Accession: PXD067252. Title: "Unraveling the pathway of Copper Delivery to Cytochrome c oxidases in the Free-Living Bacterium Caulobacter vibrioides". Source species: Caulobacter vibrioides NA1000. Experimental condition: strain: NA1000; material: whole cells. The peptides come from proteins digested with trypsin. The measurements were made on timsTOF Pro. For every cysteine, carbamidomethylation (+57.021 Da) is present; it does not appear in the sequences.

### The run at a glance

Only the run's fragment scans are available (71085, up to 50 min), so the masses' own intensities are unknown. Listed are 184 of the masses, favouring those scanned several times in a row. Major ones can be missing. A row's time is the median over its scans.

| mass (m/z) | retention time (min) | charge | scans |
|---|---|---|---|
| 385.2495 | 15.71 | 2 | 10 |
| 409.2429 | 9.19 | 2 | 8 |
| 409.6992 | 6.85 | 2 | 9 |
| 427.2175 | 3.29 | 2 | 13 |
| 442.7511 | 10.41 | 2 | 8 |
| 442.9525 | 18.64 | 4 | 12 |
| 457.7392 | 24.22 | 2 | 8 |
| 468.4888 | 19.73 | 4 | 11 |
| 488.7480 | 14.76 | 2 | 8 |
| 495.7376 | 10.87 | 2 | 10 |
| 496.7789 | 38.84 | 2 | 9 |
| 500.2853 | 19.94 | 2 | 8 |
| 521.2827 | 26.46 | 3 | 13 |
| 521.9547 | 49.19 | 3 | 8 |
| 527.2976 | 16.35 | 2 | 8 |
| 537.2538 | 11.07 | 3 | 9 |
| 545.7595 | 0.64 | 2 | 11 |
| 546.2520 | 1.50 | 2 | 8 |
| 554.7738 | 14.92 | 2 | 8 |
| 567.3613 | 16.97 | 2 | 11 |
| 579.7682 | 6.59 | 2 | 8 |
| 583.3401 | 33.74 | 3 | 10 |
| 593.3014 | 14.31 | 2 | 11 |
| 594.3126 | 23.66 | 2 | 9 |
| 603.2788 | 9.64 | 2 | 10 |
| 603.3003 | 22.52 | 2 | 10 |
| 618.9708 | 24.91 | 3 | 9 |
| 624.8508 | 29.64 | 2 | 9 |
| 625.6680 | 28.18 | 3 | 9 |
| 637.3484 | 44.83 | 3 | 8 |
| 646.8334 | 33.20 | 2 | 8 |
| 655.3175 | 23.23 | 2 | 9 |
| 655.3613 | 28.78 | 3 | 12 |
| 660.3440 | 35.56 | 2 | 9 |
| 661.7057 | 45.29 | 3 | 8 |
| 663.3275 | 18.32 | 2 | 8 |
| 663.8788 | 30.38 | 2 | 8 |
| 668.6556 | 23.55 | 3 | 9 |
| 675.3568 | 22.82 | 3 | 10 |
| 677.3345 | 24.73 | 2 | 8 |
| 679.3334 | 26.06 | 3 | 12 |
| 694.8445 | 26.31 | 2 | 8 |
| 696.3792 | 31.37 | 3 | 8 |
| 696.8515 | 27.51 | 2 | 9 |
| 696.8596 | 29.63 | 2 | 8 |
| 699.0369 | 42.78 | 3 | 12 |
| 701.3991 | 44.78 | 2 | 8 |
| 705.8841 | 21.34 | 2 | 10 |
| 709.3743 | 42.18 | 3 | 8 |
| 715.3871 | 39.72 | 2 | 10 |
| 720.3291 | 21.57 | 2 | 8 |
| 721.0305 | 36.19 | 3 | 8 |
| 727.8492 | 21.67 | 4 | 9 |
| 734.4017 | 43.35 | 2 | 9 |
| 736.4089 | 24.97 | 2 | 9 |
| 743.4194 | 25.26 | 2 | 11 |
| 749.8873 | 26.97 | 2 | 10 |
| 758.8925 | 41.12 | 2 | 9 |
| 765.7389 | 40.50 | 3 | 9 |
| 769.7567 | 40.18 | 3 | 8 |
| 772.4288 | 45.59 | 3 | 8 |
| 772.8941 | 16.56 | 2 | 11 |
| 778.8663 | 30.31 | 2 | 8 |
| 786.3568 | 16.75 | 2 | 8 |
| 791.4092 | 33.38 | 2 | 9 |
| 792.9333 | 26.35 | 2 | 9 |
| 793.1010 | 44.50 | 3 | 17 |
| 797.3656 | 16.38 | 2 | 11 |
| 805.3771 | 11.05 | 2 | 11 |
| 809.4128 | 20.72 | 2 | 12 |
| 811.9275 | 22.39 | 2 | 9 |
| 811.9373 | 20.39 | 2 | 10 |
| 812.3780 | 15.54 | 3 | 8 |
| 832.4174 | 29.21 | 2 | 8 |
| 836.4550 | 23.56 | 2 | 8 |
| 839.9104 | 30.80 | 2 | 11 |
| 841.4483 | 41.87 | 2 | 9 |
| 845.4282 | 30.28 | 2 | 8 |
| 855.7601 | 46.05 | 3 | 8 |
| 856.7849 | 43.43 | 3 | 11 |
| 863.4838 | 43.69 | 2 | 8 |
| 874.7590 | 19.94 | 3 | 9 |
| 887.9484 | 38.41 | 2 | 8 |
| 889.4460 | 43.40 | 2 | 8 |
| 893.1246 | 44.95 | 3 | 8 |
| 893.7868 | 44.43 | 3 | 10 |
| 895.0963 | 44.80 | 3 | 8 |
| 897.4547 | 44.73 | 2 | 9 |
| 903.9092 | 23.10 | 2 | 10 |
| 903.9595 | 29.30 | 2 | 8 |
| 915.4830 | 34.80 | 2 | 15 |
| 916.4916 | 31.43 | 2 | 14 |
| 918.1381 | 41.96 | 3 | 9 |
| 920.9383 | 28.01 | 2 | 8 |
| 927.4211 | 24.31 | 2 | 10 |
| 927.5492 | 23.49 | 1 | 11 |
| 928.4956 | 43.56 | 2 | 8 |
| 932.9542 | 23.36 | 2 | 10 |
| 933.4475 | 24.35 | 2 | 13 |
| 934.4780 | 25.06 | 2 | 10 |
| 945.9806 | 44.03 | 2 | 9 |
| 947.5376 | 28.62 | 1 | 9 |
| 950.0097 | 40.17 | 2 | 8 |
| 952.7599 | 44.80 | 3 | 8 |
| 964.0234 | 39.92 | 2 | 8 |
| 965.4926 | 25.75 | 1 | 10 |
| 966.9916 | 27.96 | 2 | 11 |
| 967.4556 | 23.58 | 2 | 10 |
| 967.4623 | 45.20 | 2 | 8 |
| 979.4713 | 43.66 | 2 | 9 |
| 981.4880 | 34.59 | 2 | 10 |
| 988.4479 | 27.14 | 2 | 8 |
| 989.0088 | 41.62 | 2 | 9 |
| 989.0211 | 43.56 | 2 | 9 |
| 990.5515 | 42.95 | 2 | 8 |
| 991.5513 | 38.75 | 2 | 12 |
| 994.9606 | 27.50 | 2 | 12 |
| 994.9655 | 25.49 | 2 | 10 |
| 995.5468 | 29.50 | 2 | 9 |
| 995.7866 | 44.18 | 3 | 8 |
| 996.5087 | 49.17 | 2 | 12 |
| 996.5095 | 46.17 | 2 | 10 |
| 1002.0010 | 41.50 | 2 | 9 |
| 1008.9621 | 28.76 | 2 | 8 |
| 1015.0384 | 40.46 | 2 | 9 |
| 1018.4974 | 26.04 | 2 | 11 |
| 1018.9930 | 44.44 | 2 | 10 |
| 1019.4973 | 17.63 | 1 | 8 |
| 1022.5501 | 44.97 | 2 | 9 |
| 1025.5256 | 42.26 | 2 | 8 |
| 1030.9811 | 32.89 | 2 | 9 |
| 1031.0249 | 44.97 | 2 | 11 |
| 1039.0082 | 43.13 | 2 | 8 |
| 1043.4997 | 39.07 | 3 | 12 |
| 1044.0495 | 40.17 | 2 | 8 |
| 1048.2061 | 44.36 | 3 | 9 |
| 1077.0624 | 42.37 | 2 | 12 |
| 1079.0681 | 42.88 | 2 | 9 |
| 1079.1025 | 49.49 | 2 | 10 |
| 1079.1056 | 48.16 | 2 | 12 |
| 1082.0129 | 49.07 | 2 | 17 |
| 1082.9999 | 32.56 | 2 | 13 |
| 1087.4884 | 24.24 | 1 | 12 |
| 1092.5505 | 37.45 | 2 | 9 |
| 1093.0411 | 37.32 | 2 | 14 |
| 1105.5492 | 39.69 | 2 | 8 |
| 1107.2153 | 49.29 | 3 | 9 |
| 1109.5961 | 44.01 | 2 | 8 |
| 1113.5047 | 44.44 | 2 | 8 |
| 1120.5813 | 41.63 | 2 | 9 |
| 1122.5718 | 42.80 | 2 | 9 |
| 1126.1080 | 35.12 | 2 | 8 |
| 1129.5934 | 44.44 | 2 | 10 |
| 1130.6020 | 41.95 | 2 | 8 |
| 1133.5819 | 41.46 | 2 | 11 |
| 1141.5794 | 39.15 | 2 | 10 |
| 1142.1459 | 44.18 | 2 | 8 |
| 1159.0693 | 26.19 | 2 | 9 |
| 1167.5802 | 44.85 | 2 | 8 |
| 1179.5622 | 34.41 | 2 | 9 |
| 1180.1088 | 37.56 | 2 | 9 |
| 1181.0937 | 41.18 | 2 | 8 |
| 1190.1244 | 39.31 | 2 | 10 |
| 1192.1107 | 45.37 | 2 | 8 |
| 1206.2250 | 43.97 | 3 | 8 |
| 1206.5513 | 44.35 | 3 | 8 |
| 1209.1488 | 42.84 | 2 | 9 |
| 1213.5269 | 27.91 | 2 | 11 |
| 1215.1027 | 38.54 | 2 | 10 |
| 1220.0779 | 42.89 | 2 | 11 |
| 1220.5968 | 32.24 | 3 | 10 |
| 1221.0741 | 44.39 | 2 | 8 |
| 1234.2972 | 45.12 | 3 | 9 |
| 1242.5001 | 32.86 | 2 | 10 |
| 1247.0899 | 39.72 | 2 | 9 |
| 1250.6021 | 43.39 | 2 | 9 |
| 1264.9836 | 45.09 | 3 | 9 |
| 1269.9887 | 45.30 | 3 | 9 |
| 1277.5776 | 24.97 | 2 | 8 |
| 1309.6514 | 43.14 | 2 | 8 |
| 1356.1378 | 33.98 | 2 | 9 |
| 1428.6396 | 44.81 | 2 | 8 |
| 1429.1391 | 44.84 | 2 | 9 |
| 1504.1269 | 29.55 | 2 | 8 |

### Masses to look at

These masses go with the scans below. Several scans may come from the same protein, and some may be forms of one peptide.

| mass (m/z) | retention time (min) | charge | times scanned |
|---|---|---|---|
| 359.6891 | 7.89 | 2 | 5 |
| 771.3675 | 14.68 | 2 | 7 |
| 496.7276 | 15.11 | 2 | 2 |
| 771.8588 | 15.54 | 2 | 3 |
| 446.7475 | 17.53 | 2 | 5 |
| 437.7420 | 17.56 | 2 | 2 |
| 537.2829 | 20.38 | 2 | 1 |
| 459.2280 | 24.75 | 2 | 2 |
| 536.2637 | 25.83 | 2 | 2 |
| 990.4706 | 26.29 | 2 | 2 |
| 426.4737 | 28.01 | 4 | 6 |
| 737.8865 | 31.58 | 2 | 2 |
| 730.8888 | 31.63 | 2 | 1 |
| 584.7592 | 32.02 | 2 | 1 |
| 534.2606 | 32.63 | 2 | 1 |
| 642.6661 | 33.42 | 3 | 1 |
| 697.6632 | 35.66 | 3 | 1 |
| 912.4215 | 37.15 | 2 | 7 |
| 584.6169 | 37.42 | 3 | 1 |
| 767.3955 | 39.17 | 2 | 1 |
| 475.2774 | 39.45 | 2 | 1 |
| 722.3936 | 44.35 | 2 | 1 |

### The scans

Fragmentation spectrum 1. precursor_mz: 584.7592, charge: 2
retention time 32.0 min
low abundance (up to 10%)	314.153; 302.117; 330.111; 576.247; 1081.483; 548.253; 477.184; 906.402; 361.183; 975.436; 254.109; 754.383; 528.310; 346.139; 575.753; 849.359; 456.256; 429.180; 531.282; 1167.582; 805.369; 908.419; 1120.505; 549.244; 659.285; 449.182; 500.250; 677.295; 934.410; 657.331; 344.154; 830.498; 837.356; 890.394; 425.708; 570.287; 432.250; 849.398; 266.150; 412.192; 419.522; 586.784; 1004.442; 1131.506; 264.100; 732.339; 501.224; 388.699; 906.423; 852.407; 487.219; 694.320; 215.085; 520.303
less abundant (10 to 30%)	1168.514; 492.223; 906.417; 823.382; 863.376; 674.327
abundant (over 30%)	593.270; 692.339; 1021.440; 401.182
Likeliest peptide: FDT(-h2o)MVTMADR (0.90)
Explained peaks: 593.270 = y(5) | 692.339 = y(6) | 1021.440 = y(9) | 1168.514 = prec | 492.223 = y(4) | 906.417 = y(8) | 823.382 = y(7) | 674.327 = y(6)-H2O | 314.153 = int T(-h2o)MV | 330.111 = int DT(-h2o)M | 576.247 = b(5) | 548.253 = a(5) | 477.184 = b(4) | 361.183 = y(3) | 346.139 = b(3) | 575.753 = prec-H2O^2 | 429.180 = int DT(-h2o)MV | 805.369 = y(7)-H2O | 659.285 = b(6)-H2O | 449.182 = a(4) | 677.295 = b(6) | 344.154 = y(3)-NH3 | 412.192 = y(7)^2 | 215.085 = int T(-h2o)M

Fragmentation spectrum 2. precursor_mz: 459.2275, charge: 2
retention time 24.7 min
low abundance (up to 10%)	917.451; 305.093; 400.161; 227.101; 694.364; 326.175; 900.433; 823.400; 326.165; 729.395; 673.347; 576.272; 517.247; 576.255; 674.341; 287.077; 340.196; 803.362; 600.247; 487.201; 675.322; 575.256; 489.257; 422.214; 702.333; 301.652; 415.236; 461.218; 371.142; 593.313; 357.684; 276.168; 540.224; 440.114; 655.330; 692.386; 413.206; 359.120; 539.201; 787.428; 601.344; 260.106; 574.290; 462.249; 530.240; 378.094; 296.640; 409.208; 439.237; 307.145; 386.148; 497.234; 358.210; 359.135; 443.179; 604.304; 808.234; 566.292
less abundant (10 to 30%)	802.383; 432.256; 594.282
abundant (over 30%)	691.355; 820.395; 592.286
Likeliest peptide: PEVCGSLR (0.98)
Explained peaks: 691.355 = y(6) | 820.395 = y(7) | 592.286 = y(5) | 802.383 = y(7)-H2O | 432.256 = y(4) | 917.451 = prec | 305.093 = int CGS | 227.101 = b(2) | 326.175 = b(3) | 673.347 = y(6)-H2O | 803.362 = y(7)-NH3 | 575.256 = y(5)-NH3 | 260.106 = int VC | 358.210 = y(3)-NH3

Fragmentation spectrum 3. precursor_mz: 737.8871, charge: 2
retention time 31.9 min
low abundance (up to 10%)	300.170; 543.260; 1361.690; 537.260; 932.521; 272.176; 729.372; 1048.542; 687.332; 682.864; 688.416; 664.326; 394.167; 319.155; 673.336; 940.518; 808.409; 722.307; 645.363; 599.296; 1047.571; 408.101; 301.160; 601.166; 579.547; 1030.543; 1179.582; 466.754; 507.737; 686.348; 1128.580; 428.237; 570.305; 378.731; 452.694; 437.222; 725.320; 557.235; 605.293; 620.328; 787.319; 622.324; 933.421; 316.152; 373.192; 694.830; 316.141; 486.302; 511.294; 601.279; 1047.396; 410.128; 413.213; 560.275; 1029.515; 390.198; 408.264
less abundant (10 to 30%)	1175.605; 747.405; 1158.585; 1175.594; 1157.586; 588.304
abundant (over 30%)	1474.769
Likeliest peptide: IWQDGKPLFAGDK (0.99)
Explained peaks: 1474.769 = prec | 1175.605 = y(11) | 747.405 = y(7) | 1158.585 = y(11)-NH3 | 1157.586 = y(11)-H2O | 588.304 = y(11)^2 | 300.170 = b(2) | 543.260 = b(4) | 1361.690 = y(12) | 537.260 = y(5) | 932.521 = y(9) | 272.176 = a(2) | 729.372 = prec-NH3^2 | 319.155 = y(3) | 808.409 = b(7)-NH3 | 428.237 = b(3) | 570.305 = b(10)-NH3^2 | 413.213 = b(7)^2 | 390.198 = y(4)

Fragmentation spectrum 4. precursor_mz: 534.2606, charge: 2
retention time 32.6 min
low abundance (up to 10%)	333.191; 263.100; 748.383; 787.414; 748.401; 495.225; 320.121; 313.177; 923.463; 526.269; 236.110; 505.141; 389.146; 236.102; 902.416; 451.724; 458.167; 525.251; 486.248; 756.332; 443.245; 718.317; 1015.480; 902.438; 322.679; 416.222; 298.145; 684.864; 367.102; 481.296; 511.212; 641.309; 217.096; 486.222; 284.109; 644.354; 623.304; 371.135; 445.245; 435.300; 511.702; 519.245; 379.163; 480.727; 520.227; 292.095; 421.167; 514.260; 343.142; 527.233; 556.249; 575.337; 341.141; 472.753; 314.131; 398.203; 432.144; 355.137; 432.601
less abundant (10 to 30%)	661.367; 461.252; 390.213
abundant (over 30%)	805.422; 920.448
Likeliest peptide: FDGSSIAGWK (0.99)
Explained peaks: 805.422 = y(8) | 920.448 = y(9) | 661.367 = y(6) | 461.252 = y(4) | 390.213 = y(3) | 333.191 = y(2) | 263.100 = b(2) | 787.414 = y(8)-H2O | 748.401 = y(7) | 320.121 = b(3) | 389.146 = b(4)-H2O | 451.724 = y(9)-H2O^2 | 525.251 = prec-H2O^2 | 902.438 = y(9)-H2O | 322.679 = y(6)-NH3^2

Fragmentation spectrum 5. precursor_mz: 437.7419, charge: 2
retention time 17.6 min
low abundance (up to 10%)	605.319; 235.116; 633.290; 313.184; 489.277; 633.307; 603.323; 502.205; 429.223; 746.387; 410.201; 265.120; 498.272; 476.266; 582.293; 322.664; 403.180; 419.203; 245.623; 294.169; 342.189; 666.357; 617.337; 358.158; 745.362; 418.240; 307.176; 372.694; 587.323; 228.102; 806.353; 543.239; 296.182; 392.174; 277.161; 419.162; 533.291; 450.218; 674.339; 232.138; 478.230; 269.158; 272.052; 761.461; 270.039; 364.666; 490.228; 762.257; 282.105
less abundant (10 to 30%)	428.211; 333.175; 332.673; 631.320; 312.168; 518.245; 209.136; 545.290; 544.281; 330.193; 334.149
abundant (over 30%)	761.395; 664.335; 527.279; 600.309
Likeliest peptide: IPHVDS(-h2o)PK (0.50) / IPHVD(-h2o)SPK (0.40)
Explained peaks for the leading candidate: 761.395 = y(7) | 664.335 = y(6) | 527.279 = y(5) | 428.211 = y(4) | 332.673 = y(6)^2 | 631.320 = b(6) | 544.281 = b(5)-H2O | 330.193 = b(3)-H2O | 235.116 = int PH | 313.184 = y(3) | 603.323 = a(6) | 429.223 = prec-NH3^2 | 410.201 = y(4)-H2O | 372.694 = y(7)-NH3^2 | 282.105 = int DS(-h2o)P

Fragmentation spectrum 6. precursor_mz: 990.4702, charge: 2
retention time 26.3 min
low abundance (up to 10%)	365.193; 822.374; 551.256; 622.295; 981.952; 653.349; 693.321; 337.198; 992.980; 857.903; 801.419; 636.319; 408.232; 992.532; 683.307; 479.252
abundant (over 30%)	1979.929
Likeliest peptide: HGAVADAAEAEASFHAQAAR (0.90)
Explained peaks: 1979.929 = prec | 365.193 = b(4) | 822.374 = b(9) | 551.256 = b(6) | 622.295 = b(7) | 981.952 = prec-NH3^2 | 653.349 = y(6) | 337.198 = a(4) | 857.903 = y(17)^2 | 636.319 = y(6)-NH3

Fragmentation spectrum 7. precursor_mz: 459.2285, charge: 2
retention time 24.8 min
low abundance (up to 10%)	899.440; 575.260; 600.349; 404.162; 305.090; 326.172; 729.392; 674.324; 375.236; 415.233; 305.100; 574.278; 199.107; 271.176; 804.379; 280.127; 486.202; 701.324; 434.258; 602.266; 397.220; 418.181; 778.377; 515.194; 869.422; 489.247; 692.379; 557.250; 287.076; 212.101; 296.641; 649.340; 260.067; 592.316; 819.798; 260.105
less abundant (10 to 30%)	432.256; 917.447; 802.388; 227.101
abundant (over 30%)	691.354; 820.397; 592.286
Same precursor as scan 2 and at about the same time. Recurring here: scan 2's b(2), b(3), y(4), y(5), y(6) and y(7).
Likeliest peptide: PEVCGSLR (0.99)
Explained peaks: 691.354 = y(6) | 820.397 = y(7) | 592.286 = y(5) | 432.256 = y(4) | 917.447 = prec | 802.388 = y(7)-H2O | 227.101 = b(2) | 575.260 = y(5)-NH3 | 404.162 = int VCGS | 305.090 = int CGS | 326.172 = b(3) | 674.324 = y(6)-NH3 | 375.236 = y(3) | 415.233 = y(4)-NH3 | 574.278 = y(5)-H2O | 199.107 = a(2) | 271.176 = y(2)-NH3 | 486.202 = b(4) | 260.105 = int VC

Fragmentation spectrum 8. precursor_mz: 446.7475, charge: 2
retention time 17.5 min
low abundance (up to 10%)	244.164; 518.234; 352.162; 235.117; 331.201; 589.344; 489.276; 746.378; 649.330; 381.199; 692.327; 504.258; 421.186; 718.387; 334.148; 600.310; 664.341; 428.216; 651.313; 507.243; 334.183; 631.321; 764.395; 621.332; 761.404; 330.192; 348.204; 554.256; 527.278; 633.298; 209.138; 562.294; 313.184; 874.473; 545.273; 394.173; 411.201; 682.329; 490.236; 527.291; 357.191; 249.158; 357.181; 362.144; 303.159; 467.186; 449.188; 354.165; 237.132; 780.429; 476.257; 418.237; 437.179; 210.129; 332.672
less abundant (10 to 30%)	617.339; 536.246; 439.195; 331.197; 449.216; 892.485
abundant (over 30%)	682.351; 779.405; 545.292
Likeliest peptide: IPHVDSPK (0.99)
Explained peaks: 682.351 = y(6) | 779.405 = y(7) | 545.292 = y(5) | 536.246 = int PHVDS | 439.195 = int HVDS | 331.197 = y(3) | 449.216 = int PHVD | 892.485 = prec | 244.164 = y(2) | 352.162 = int HVD | 235.117 = int PH | 746.378 = b(7) | 649.330 = b(6) | 381.199 = y(7)-H2O^2 | 718.387 = a(7) | 664.341 = y(6)-H2O | 428.216 = y(4)-H2O | 631.321 = b(6)-H2O | 621.332 = a(6) | 330.192 = b(3)-H2O | 348.204 = b(3) | 527.278 = y(5)-H2O | 633.298 = int PHVDSP | 562.294 = b(5) | 313.184 = y(3)-H2O | 332.672 = y(6)-H2O^2

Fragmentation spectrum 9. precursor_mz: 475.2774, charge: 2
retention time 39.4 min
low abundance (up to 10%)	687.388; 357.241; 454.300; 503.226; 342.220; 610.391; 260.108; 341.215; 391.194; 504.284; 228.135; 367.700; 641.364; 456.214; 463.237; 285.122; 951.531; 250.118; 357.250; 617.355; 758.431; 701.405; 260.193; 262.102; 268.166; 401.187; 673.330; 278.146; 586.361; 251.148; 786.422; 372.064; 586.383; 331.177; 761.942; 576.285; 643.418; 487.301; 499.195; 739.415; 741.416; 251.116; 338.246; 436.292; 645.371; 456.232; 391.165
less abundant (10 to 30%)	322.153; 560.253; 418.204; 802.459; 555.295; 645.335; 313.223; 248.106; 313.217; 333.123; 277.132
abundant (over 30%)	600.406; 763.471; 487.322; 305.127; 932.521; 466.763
Likeliest peptide: WYIGGIIK (0.95)
Explained peaks: 600.406 = y(6) | 763.471 = y(7) | 487.322 = y(5) | 466.763 = prec-NH3^2 | 322.153 = a(2) | 341.215 = int IGGI | 391.194 = int YIGG | 228.135 = int IGG | 463.237 = b(3) | 260.193 = y(2)

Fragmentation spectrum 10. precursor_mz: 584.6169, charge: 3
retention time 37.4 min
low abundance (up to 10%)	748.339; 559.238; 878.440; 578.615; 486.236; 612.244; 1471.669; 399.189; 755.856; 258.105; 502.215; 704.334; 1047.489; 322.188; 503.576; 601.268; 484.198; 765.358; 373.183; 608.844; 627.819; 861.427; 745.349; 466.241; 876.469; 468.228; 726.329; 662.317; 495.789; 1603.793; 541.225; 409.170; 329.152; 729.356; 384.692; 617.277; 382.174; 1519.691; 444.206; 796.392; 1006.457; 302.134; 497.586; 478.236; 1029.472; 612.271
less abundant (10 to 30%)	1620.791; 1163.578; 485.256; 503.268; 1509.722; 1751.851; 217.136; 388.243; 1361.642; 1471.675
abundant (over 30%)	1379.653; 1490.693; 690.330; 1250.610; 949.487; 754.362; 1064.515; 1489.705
Likeliest peptide: GEMLAVM(ox)GELGM(ox)KPEK (0.35)
Explained peaks: 1379.653 = b(13) | 690.330 = b(13)^2 | 1250.610 = y(11) | 1751.851 = prec | 1361.642 = b(13)-H2O | 748.339 = b(7) | 578.615 = prec-H2O^3 | 1047.489 = b(10) | 1029.472 = b(10)-H2O

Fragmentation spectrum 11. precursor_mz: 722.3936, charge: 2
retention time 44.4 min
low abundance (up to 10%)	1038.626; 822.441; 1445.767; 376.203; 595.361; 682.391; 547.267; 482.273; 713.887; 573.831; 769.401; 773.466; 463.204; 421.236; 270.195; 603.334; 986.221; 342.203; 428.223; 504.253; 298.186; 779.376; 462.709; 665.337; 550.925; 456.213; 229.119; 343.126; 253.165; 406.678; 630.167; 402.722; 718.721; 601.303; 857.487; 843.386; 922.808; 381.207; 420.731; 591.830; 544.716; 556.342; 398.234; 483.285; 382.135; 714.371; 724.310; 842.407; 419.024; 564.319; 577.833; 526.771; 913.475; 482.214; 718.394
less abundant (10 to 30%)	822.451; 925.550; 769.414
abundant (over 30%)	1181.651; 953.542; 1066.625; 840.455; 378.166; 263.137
Likeliest peptide: LRPDLSSAIIDPF (0.99)
Explained peaks: 1181.651 = b(11) | 953.542 = b(9) | 1066.625 = b(10) | 840.455 = b(8) | 378.166 = y(3) | 263.137 = y(2) | 822.451 = b(8)-H2O | 925.550 = a(9) | 769.414 = b(7) | 1038.626 = a(10) | 376.203 = b(7)-H2O^2 | 595.361 = b(5) | 682.391 = b(6) | 482.273 = b(4) | 713.887 = prec-NH3^2 | 270.195 = b(2) | 342.203 = int IID | 229.119 = int DL | 253.165 = b(2)-NH3 | 420.731 = b(8)^2

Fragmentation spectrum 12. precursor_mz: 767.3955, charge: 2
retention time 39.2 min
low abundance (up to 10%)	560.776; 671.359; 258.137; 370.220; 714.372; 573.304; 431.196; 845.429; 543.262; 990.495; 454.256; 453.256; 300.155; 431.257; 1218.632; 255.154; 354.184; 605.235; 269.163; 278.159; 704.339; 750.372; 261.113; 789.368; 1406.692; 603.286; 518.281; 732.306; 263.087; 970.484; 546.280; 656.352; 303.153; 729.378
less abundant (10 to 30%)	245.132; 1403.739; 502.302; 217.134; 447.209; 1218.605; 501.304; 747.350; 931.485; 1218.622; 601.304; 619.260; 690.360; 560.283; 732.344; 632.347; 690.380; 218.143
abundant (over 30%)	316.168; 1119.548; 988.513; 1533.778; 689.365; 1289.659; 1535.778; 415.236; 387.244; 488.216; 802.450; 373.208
Likeliest peptide: MLAVMGELGMKPEK (0.99)
Explained peaks: 316.168 = b(3) | 1119.548 = y(10) | 988.513 = y(9) | 1533.778 = prec | 689.365 = y(6) | 1289.659 = y(12) | 415.236 = b(4) | 387.244 = a(4) | 802.450 = y(7) | 373.208 = y(3) | 245.132 = b(2) | 217.134 = a(2) | 501.304 = y(4) | 931.485 = y(8) | 1218.622 = y(11) | 601.304 = y(11)-NH3^2 | 560.283 = y(10)^2 | 732.344 = b(7) | 632.347 = y(5) | 671.359 = y(6)-H2O | 431.196 = int MGEL | 845.429 = b(8) | 300.155 = int GEL | 518.281 = a(5) | 546.280 = b(5)

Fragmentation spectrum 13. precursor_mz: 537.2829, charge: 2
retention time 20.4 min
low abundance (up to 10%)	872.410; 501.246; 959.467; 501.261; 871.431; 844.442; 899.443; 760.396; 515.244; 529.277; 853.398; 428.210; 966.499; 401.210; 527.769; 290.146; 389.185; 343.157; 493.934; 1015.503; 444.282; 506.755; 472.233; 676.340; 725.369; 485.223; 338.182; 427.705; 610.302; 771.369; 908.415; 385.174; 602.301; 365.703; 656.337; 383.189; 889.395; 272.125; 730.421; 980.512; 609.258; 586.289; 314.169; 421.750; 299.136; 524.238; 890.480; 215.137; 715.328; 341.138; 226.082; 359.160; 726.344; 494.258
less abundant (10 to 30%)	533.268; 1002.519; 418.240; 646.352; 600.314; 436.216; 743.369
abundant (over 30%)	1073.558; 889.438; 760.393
Likeliest peptide: ALENLDKDR (0.99)
Explained peaks: 1073.558 = prec | 889.438 = y(7) | 533.268 = y(4) | 1002.519 = y(8) | 418.240 = y(3) | 646.352 = y(5) | 436.216 = y(7)-H2O^2 | 743.369 = y(6)-NH3 | 872.410 = y(7)-NH3 | 871.431 = y(7)-H2O | 899.443 = b(8) | 760.396 = y(6) | 428.210 = b(4) | 401.210 = y(3)-NH3 | 290.146 = y(2) | 656.337 = b(6) | 314.169 = b(3)

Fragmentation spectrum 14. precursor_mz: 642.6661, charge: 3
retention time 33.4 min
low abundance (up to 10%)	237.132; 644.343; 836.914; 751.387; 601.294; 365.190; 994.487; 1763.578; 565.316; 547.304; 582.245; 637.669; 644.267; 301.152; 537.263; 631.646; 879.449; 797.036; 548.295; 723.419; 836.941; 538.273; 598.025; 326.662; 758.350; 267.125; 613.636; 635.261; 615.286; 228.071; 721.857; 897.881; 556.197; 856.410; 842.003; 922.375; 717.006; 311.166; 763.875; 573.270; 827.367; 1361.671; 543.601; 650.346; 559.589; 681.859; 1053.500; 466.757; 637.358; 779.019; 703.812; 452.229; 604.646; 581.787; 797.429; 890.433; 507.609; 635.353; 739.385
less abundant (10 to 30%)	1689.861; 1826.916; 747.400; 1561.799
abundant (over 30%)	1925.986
Compared with scan 3, the neutral mass is about 451.22 Da heavier. Recurring here: scan 3's y(5), y(7) and y(12). Shifted by that mass: scan 3's b(2) to 751.387 (b(6) here), b(3) to 879.449 (b(7) here), b(4) to 994.487 (b(8) here).
Likeliest peptide: VHQSIWQDGKPLFAGDK (0.99)
Explained peaks: 1925.986 = prec | 1689.861 = y(15) | 1826.916 = y(16) | 747.400 = y(7) | 1561.799 = y(14) | 237.132 = b(2) | 836.914 = y(15)-NH3^2 | 751.387 = b(6) | 601.294 = int PLFAGD | 365.190 = b(3) | 994.487 = b(8) | 565.316 = b(5) | 547.304 = b(5)-H2O | 301.152 = y(3)-H2O | 537.263 = y(5) | 879.449 = b(7) | 1361.671 = y(12) | 650.346 = y(6) | 466.757 = y(9)^2 | 452.229 = b(4) | 581.787 = b(10)-NH3^2 | 890.433 = b(16)^2

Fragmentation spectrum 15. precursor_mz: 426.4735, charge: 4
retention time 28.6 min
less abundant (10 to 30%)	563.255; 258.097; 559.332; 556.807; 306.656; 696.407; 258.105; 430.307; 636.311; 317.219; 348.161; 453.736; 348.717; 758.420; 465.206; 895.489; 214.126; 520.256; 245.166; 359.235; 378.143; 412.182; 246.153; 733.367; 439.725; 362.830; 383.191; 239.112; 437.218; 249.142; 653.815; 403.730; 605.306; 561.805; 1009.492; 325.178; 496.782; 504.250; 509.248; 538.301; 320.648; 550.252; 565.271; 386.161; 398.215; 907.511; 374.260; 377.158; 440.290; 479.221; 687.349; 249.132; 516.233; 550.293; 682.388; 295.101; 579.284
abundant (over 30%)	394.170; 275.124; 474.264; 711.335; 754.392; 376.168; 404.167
Likeliest peptide: HHHEVAPAQHELGLK (0.99)
Explained peaks: 394.170 = b(3)-H2O | 275.124 = b(2) | 711.335 = b(6) | 404.167 = int HHE | 563.255 = int PAQHE | 696.407 = y(6) | 430.307 = y(4) | 317.219 = y(3) | 895.489 = y(8) | 412.182 = b(3) | 437.218 = int HEVA | 403.730 = y(7)-H2O^2 | 496.782 = y(9)^2 | 504.250 = b(9)^2 | 320.648 = b(5)^2 | 386.161 = int HHE-H2O

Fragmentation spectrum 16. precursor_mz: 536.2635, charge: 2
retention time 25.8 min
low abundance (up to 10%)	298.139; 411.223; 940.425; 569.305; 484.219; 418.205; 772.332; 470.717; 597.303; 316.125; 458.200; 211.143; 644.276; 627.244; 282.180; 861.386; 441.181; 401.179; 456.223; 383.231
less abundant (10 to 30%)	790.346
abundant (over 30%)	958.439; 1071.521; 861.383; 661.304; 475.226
Likeliest peptide: LPAEWGGGER (0.99)
Explained peaks: 958.439 = y(9) | 1071.521 = prec | 661.304 = y(6) | 475.226 = y(5) | 790.346 = y(7) | 298.139 = int PAE | 411.223 = b(4) | 940.425 = y(9)-H2O | 569.305 = a(5) | 484.219 = int PAEW | 418.205 = y(4) | 772.332 = y(7)-H2O | 470.717 = y(9)-H2O^2 | 597.303 = b(5) | 458.200 = y(5)-NH3 | 211.143 = b(2) | 644.276 = y(6)-NH3 | 282.180 = b(3) | 861.386 = y(8) | 401.179 = y(4)-NH3 | 383.231 = a(4)

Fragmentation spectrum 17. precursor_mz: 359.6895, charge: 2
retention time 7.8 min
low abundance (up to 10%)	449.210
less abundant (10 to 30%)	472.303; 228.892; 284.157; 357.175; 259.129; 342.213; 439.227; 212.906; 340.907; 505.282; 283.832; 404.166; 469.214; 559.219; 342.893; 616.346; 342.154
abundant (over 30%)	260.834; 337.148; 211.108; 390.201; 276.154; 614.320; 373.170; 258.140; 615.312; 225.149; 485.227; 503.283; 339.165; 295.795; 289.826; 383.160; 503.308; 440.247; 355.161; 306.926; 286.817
Likeliest peptide: not identified

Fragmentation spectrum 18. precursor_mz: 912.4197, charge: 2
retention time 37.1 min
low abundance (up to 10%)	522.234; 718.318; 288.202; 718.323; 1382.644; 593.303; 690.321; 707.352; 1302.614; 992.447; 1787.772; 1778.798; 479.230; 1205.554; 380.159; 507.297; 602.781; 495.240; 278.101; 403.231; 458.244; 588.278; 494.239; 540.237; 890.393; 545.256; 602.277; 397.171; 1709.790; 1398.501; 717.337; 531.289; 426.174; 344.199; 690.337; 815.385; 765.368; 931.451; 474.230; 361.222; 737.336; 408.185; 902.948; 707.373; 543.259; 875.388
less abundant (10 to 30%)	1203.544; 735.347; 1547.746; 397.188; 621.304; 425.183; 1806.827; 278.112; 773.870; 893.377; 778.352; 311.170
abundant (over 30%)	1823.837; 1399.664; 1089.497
Likeliest peptide: GGYFPVNPVDSCQDLR (0.99)
Explained peaks: 1823.837 = prec | 1399.664 = y(12) | 1089.497 = y(9) | 1203.544 = y(10) | 735.347 = b(7) | 397.188 = a(4) | 621.304 = b(6) | 425.183 = b(4) | 278.112 = b(3) | 773.870 = y(13)^2 | 893.377 = y(7) | 778.352 = y(6) | 311.170 = int PVN | 522.234 = b(5) | 718.318 = b(7)-NH3 | 288.202 = y(2) | 1382.644 = y(12)-NH3 | 707.352 = a(7) | 1302.614 = y(11) | 992.447 = y(8) | 403.231 = y(3) | 494.239 = a(5) | 545.256 = y(9)^2 | 602.277 = y(10)^2 | 1709.790 = y(14) | 717.337 = b(7)-H2O | 531.289 = y(4) | 344.199 = int FPV | 875.388 = y(15)-NH3^2

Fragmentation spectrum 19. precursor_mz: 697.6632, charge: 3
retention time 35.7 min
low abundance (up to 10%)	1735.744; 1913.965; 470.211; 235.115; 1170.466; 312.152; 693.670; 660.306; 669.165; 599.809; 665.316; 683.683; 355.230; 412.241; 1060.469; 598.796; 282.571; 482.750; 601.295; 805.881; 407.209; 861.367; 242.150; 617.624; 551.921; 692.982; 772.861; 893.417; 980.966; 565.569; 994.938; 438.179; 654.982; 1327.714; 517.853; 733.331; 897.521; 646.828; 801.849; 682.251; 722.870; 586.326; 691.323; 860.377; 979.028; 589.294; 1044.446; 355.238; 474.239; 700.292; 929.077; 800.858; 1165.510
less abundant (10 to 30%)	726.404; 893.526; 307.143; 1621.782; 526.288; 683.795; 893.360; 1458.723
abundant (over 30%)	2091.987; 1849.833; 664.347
Likeliest peptide: LQLHPHPVEFEMYYKC (0.99)
Explained peaks: 1849.833 = y(14) | 664.347 = b(11)^2 | 726.404 = b(6) | 307.143 = y(2) | 1621.782 = b(13) | 526.288 = b(9)^2 | 893.360 = y(6) | 1458.723 = b(12) | 470.211 = y(3) | 355.230 = b(3) | 242.150 = b(2) | 438.179 = y(6)-H2O^2 | 860.377 = y(13)-NH3^2

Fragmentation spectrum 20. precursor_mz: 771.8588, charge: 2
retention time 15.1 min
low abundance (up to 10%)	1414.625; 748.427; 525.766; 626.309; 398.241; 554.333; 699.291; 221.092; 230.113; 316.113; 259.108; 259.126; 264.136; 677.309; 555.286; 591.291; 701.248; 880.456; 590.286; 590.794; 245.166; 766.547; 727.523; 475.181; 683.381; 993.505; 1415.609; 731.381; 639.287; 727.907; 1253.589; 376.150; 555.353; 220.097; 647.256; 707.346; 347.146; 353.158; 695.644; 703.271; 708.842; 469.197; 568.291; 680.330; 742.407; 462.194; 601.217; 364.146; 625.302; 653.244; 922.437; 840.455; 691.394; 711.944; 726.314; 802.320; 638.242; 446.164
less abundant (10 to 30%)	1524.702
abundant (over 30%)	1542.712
Likeliest peptide: Q(deam)YAEGNMGHRPGPK (0.85)
Explained peaks: 1542.712 = prec | 748.427 = y(7) | 525.766 = y(10)^2 | 398.241 = y(4) | 554.333 = y(5) | 590.286 = y(11)^2 | 475.181 = b(4)-H2O | 993.505 = y(9) | 731.381 = y(7)-NH3 | 707.346 = y(13)^2 | 364.146 = b(3) | 691.394 = y(6)

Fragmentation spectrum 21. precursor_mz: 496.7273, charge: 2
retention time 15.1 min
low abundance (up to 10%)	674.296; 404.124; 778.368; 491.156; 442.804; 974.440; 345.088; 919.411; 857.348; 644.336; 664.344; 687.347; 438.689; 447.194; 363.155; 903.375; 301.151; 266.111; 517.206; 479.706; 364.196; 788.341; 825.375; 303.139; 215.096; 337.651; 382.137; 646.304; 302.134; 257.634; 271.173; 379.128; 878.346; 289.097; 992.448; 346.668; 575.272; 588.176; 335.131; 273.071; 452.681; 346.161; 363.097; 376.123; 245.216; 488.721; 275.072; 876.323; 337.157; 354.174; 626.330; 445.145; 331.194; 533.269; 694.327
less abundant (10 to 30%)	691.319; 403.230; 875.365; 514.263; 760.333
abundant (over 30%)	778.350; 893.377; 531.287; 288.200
Relative to scan 18, the neutral mass is about 831.38 Da lighter. The peaks in common include scan 18's y(2), y(3), y(4), y(6) and y(7).
Likeliest peptide: VDSCQDLR (0.99)
Explained peaks: 778.350 = y(6) | 893.377 = y(7) | 531.287 = y(4) | 288.200 = y(2) | 691.319 = y(5) | 403.230 = y(3) | 875.365 = y(7)-H2O | 514.263 = y(4)-NH3 | 760.333 = y(6)-H2O | 674.296 = y(5)-NH3 | 404.124 = int CQD | 491.156 = int DSCQ | 345.088 = int DSC-H2O | 447.194 = y(7)^2 | 517.206 = int CQDL | 337.651 = y(5)-NH3^2 | 302.134 = b(3) | 257.634 = y(4)-NH3^2 | 271.173 = y(2)-NH3 | 289.097 = int CQ | 992.448 = prec | 346.161 = y(5)^2 | 363.097 = int DSC | 337.157 = y(5)-H2O^2

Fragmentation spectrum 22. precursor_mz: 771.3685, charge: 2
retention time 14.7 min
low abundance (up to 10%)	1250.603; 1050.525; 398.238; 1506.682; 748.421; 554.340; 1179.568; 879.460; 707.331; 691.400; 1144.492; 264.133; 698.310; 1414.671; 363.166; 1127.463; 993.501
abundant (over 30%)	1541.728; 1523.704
Relative to scan 20, this peptide measures about 0.98 Da lighter. Shared peaks include that scan's y(4), y(5), y(6), y(7), y(9) and y(13)^2. Shifted by that mass: scan 20's b(3) to 363.166.
Likeliest peptide: QYAEGNMGHRPGPK (0.99)
Explained peaks: 1541.728 = prec | 1250.603 = y(12) | 1050.525 = y(10) | 398.238 = y(4) | 748.421 = y(7) | 554.340 = y(5) | 1179.568 = y(11) | 879.460 = y(8) | 707.331 = y(13)^2 | 691.400 = y(6) | 1144.492 = b(10) | 264.133 = a(2) | 698.310 = b(13)^2 | 363.166 = b(3) | 1127.463 = b(10)-NH3 | 993.501 = y(9)

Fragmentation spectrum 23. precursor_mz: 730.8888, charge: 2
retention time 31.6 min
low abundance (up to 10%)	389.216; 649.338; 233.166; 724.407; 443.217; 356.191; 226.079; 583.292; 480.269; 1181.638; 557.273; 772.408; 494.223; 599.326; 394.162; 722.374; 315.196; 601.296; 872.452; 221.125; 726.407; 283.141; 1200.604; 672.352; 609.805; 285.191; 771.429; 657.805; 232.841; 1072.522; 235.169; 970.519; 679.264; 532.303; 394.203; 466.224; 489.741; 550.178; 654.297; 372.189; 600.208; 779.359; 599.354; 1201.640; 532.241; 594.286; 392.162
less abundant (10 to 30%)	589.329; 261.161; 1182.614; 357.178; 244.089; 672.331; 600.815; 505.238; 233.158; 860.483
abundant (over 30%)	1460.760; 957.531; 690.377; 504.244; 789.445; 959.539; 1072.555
Likeliest peptide: FLQDPAVTGGQLSK (0.99)
Explained peaks: 957.531 = y(10) | 690.377 = y(7) | 504.244 = b(4) | 789.445 = y(8) | 1072.555 = y(11) | 589.329 = y(6) | 261.161 = b(2) | 1182.614 = y(12)-H2O | 357.178 = int LQD | 672.331 = b(6) | 600.815 = y(12)^2 | 860.483 = y(9) | 389.216 = b(3) | 233.166 = a(2) | 356.191 = int GGQL | 583.292 = b(5)-H2O | 772.408 = y(8)-NH3 | 722.374 = prec-NH3^2 | 601.296 = b(5) | 872.452 = b(8) | 1200.604 = y(12) | 771.429 = y(8)-H2O | 532.303 = y(5) | 372.189 = b(3)-NH3

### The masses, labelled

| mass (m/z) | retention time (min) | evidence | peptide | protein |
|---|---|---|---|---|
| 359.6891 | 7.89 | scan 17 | unassigned | - |
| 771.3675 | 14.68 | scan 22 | QYAEGNMGHRPGPK | glnA |
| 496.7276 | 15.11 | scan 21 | VDSCQDLR | glnA |
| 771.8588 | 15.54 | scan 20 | Q(deam)YAEGNMGHRPGPK | glnA |
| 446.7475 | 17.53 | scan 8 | IPHVDSPK | glnA |
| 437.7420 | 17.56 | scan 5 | IPHVDS(-h2o)PK (site uncertain) | glnA |
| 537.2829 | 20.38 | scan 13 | ALENLDKDR | glnA |
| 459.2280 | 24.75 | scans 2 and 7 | PEVCGSLR | glnA |
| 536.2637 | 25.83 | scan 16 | LPAEWGGGER | PDZ domain trypsin-like serine protease (A0A0H3CET4) |
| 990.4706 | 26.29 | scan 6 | HGAVADAAEAEASFHAQAAR | ASC-1 homology domain protein (A0A0H3C5L6) |
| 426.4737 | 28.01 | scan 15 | HHHEVAPAQHELGLK | glnA |
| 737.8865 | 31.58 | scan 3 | IWQDGKPLFAGDK | glnA |
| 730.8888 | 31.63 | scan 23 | FLQDPAVTGGQLSK | PDZ domain trypsin-like serine protease (A0A0H3CET4) |
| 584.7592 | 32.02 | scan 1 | FDT(-h2o)MVTMADR | glnA |
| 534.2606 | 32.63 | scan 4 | FDGSSIAGWK | glnA |
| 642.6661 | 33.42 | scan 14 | VHQSIWQDGKPLFAGDK | glnA |
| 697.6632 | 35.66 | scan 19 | LQLHPHPVEFEMYYKC | glnA |
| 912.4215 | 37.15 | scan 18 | GGYFPVNPVDSCQDLR | glnA |
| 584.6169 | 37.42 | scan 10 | GEMLAVM(ox)GELGM(ox)KPEK (only a guess) | glnA, if the peptide is right |
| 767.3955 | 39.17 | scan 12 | MLAVMGELGMKPEK | glnA |
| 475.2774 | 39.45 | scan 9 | WYIGGIIK | glnA |
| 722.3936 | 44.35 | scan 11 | LRPDLSSAIIDPF | glnA |

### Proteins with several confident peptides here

- Scans 1, 2, 3, 4, 5, 7, 8, 9, 11, 12, 13, 14, 15, 18, 19, 20, 21 and 22: 15 peptides of Glutamine synthetase (glnA, A0A0H3C9D7). These scans cover residues 51-60, 69-81, 165-194, 197-235, 271-287, 297-304, 346-353, 409-416, 418-426 and 454-469 of its 469 residues. Scan 10 may belong here too.
- Scans 16 and 23: 2 peptides of PDZ domain trypsin-like serine protease (CCNA_03396, A0A0H3CET4). These scans cover residues 67-76 and 80-93 of its 574 residues.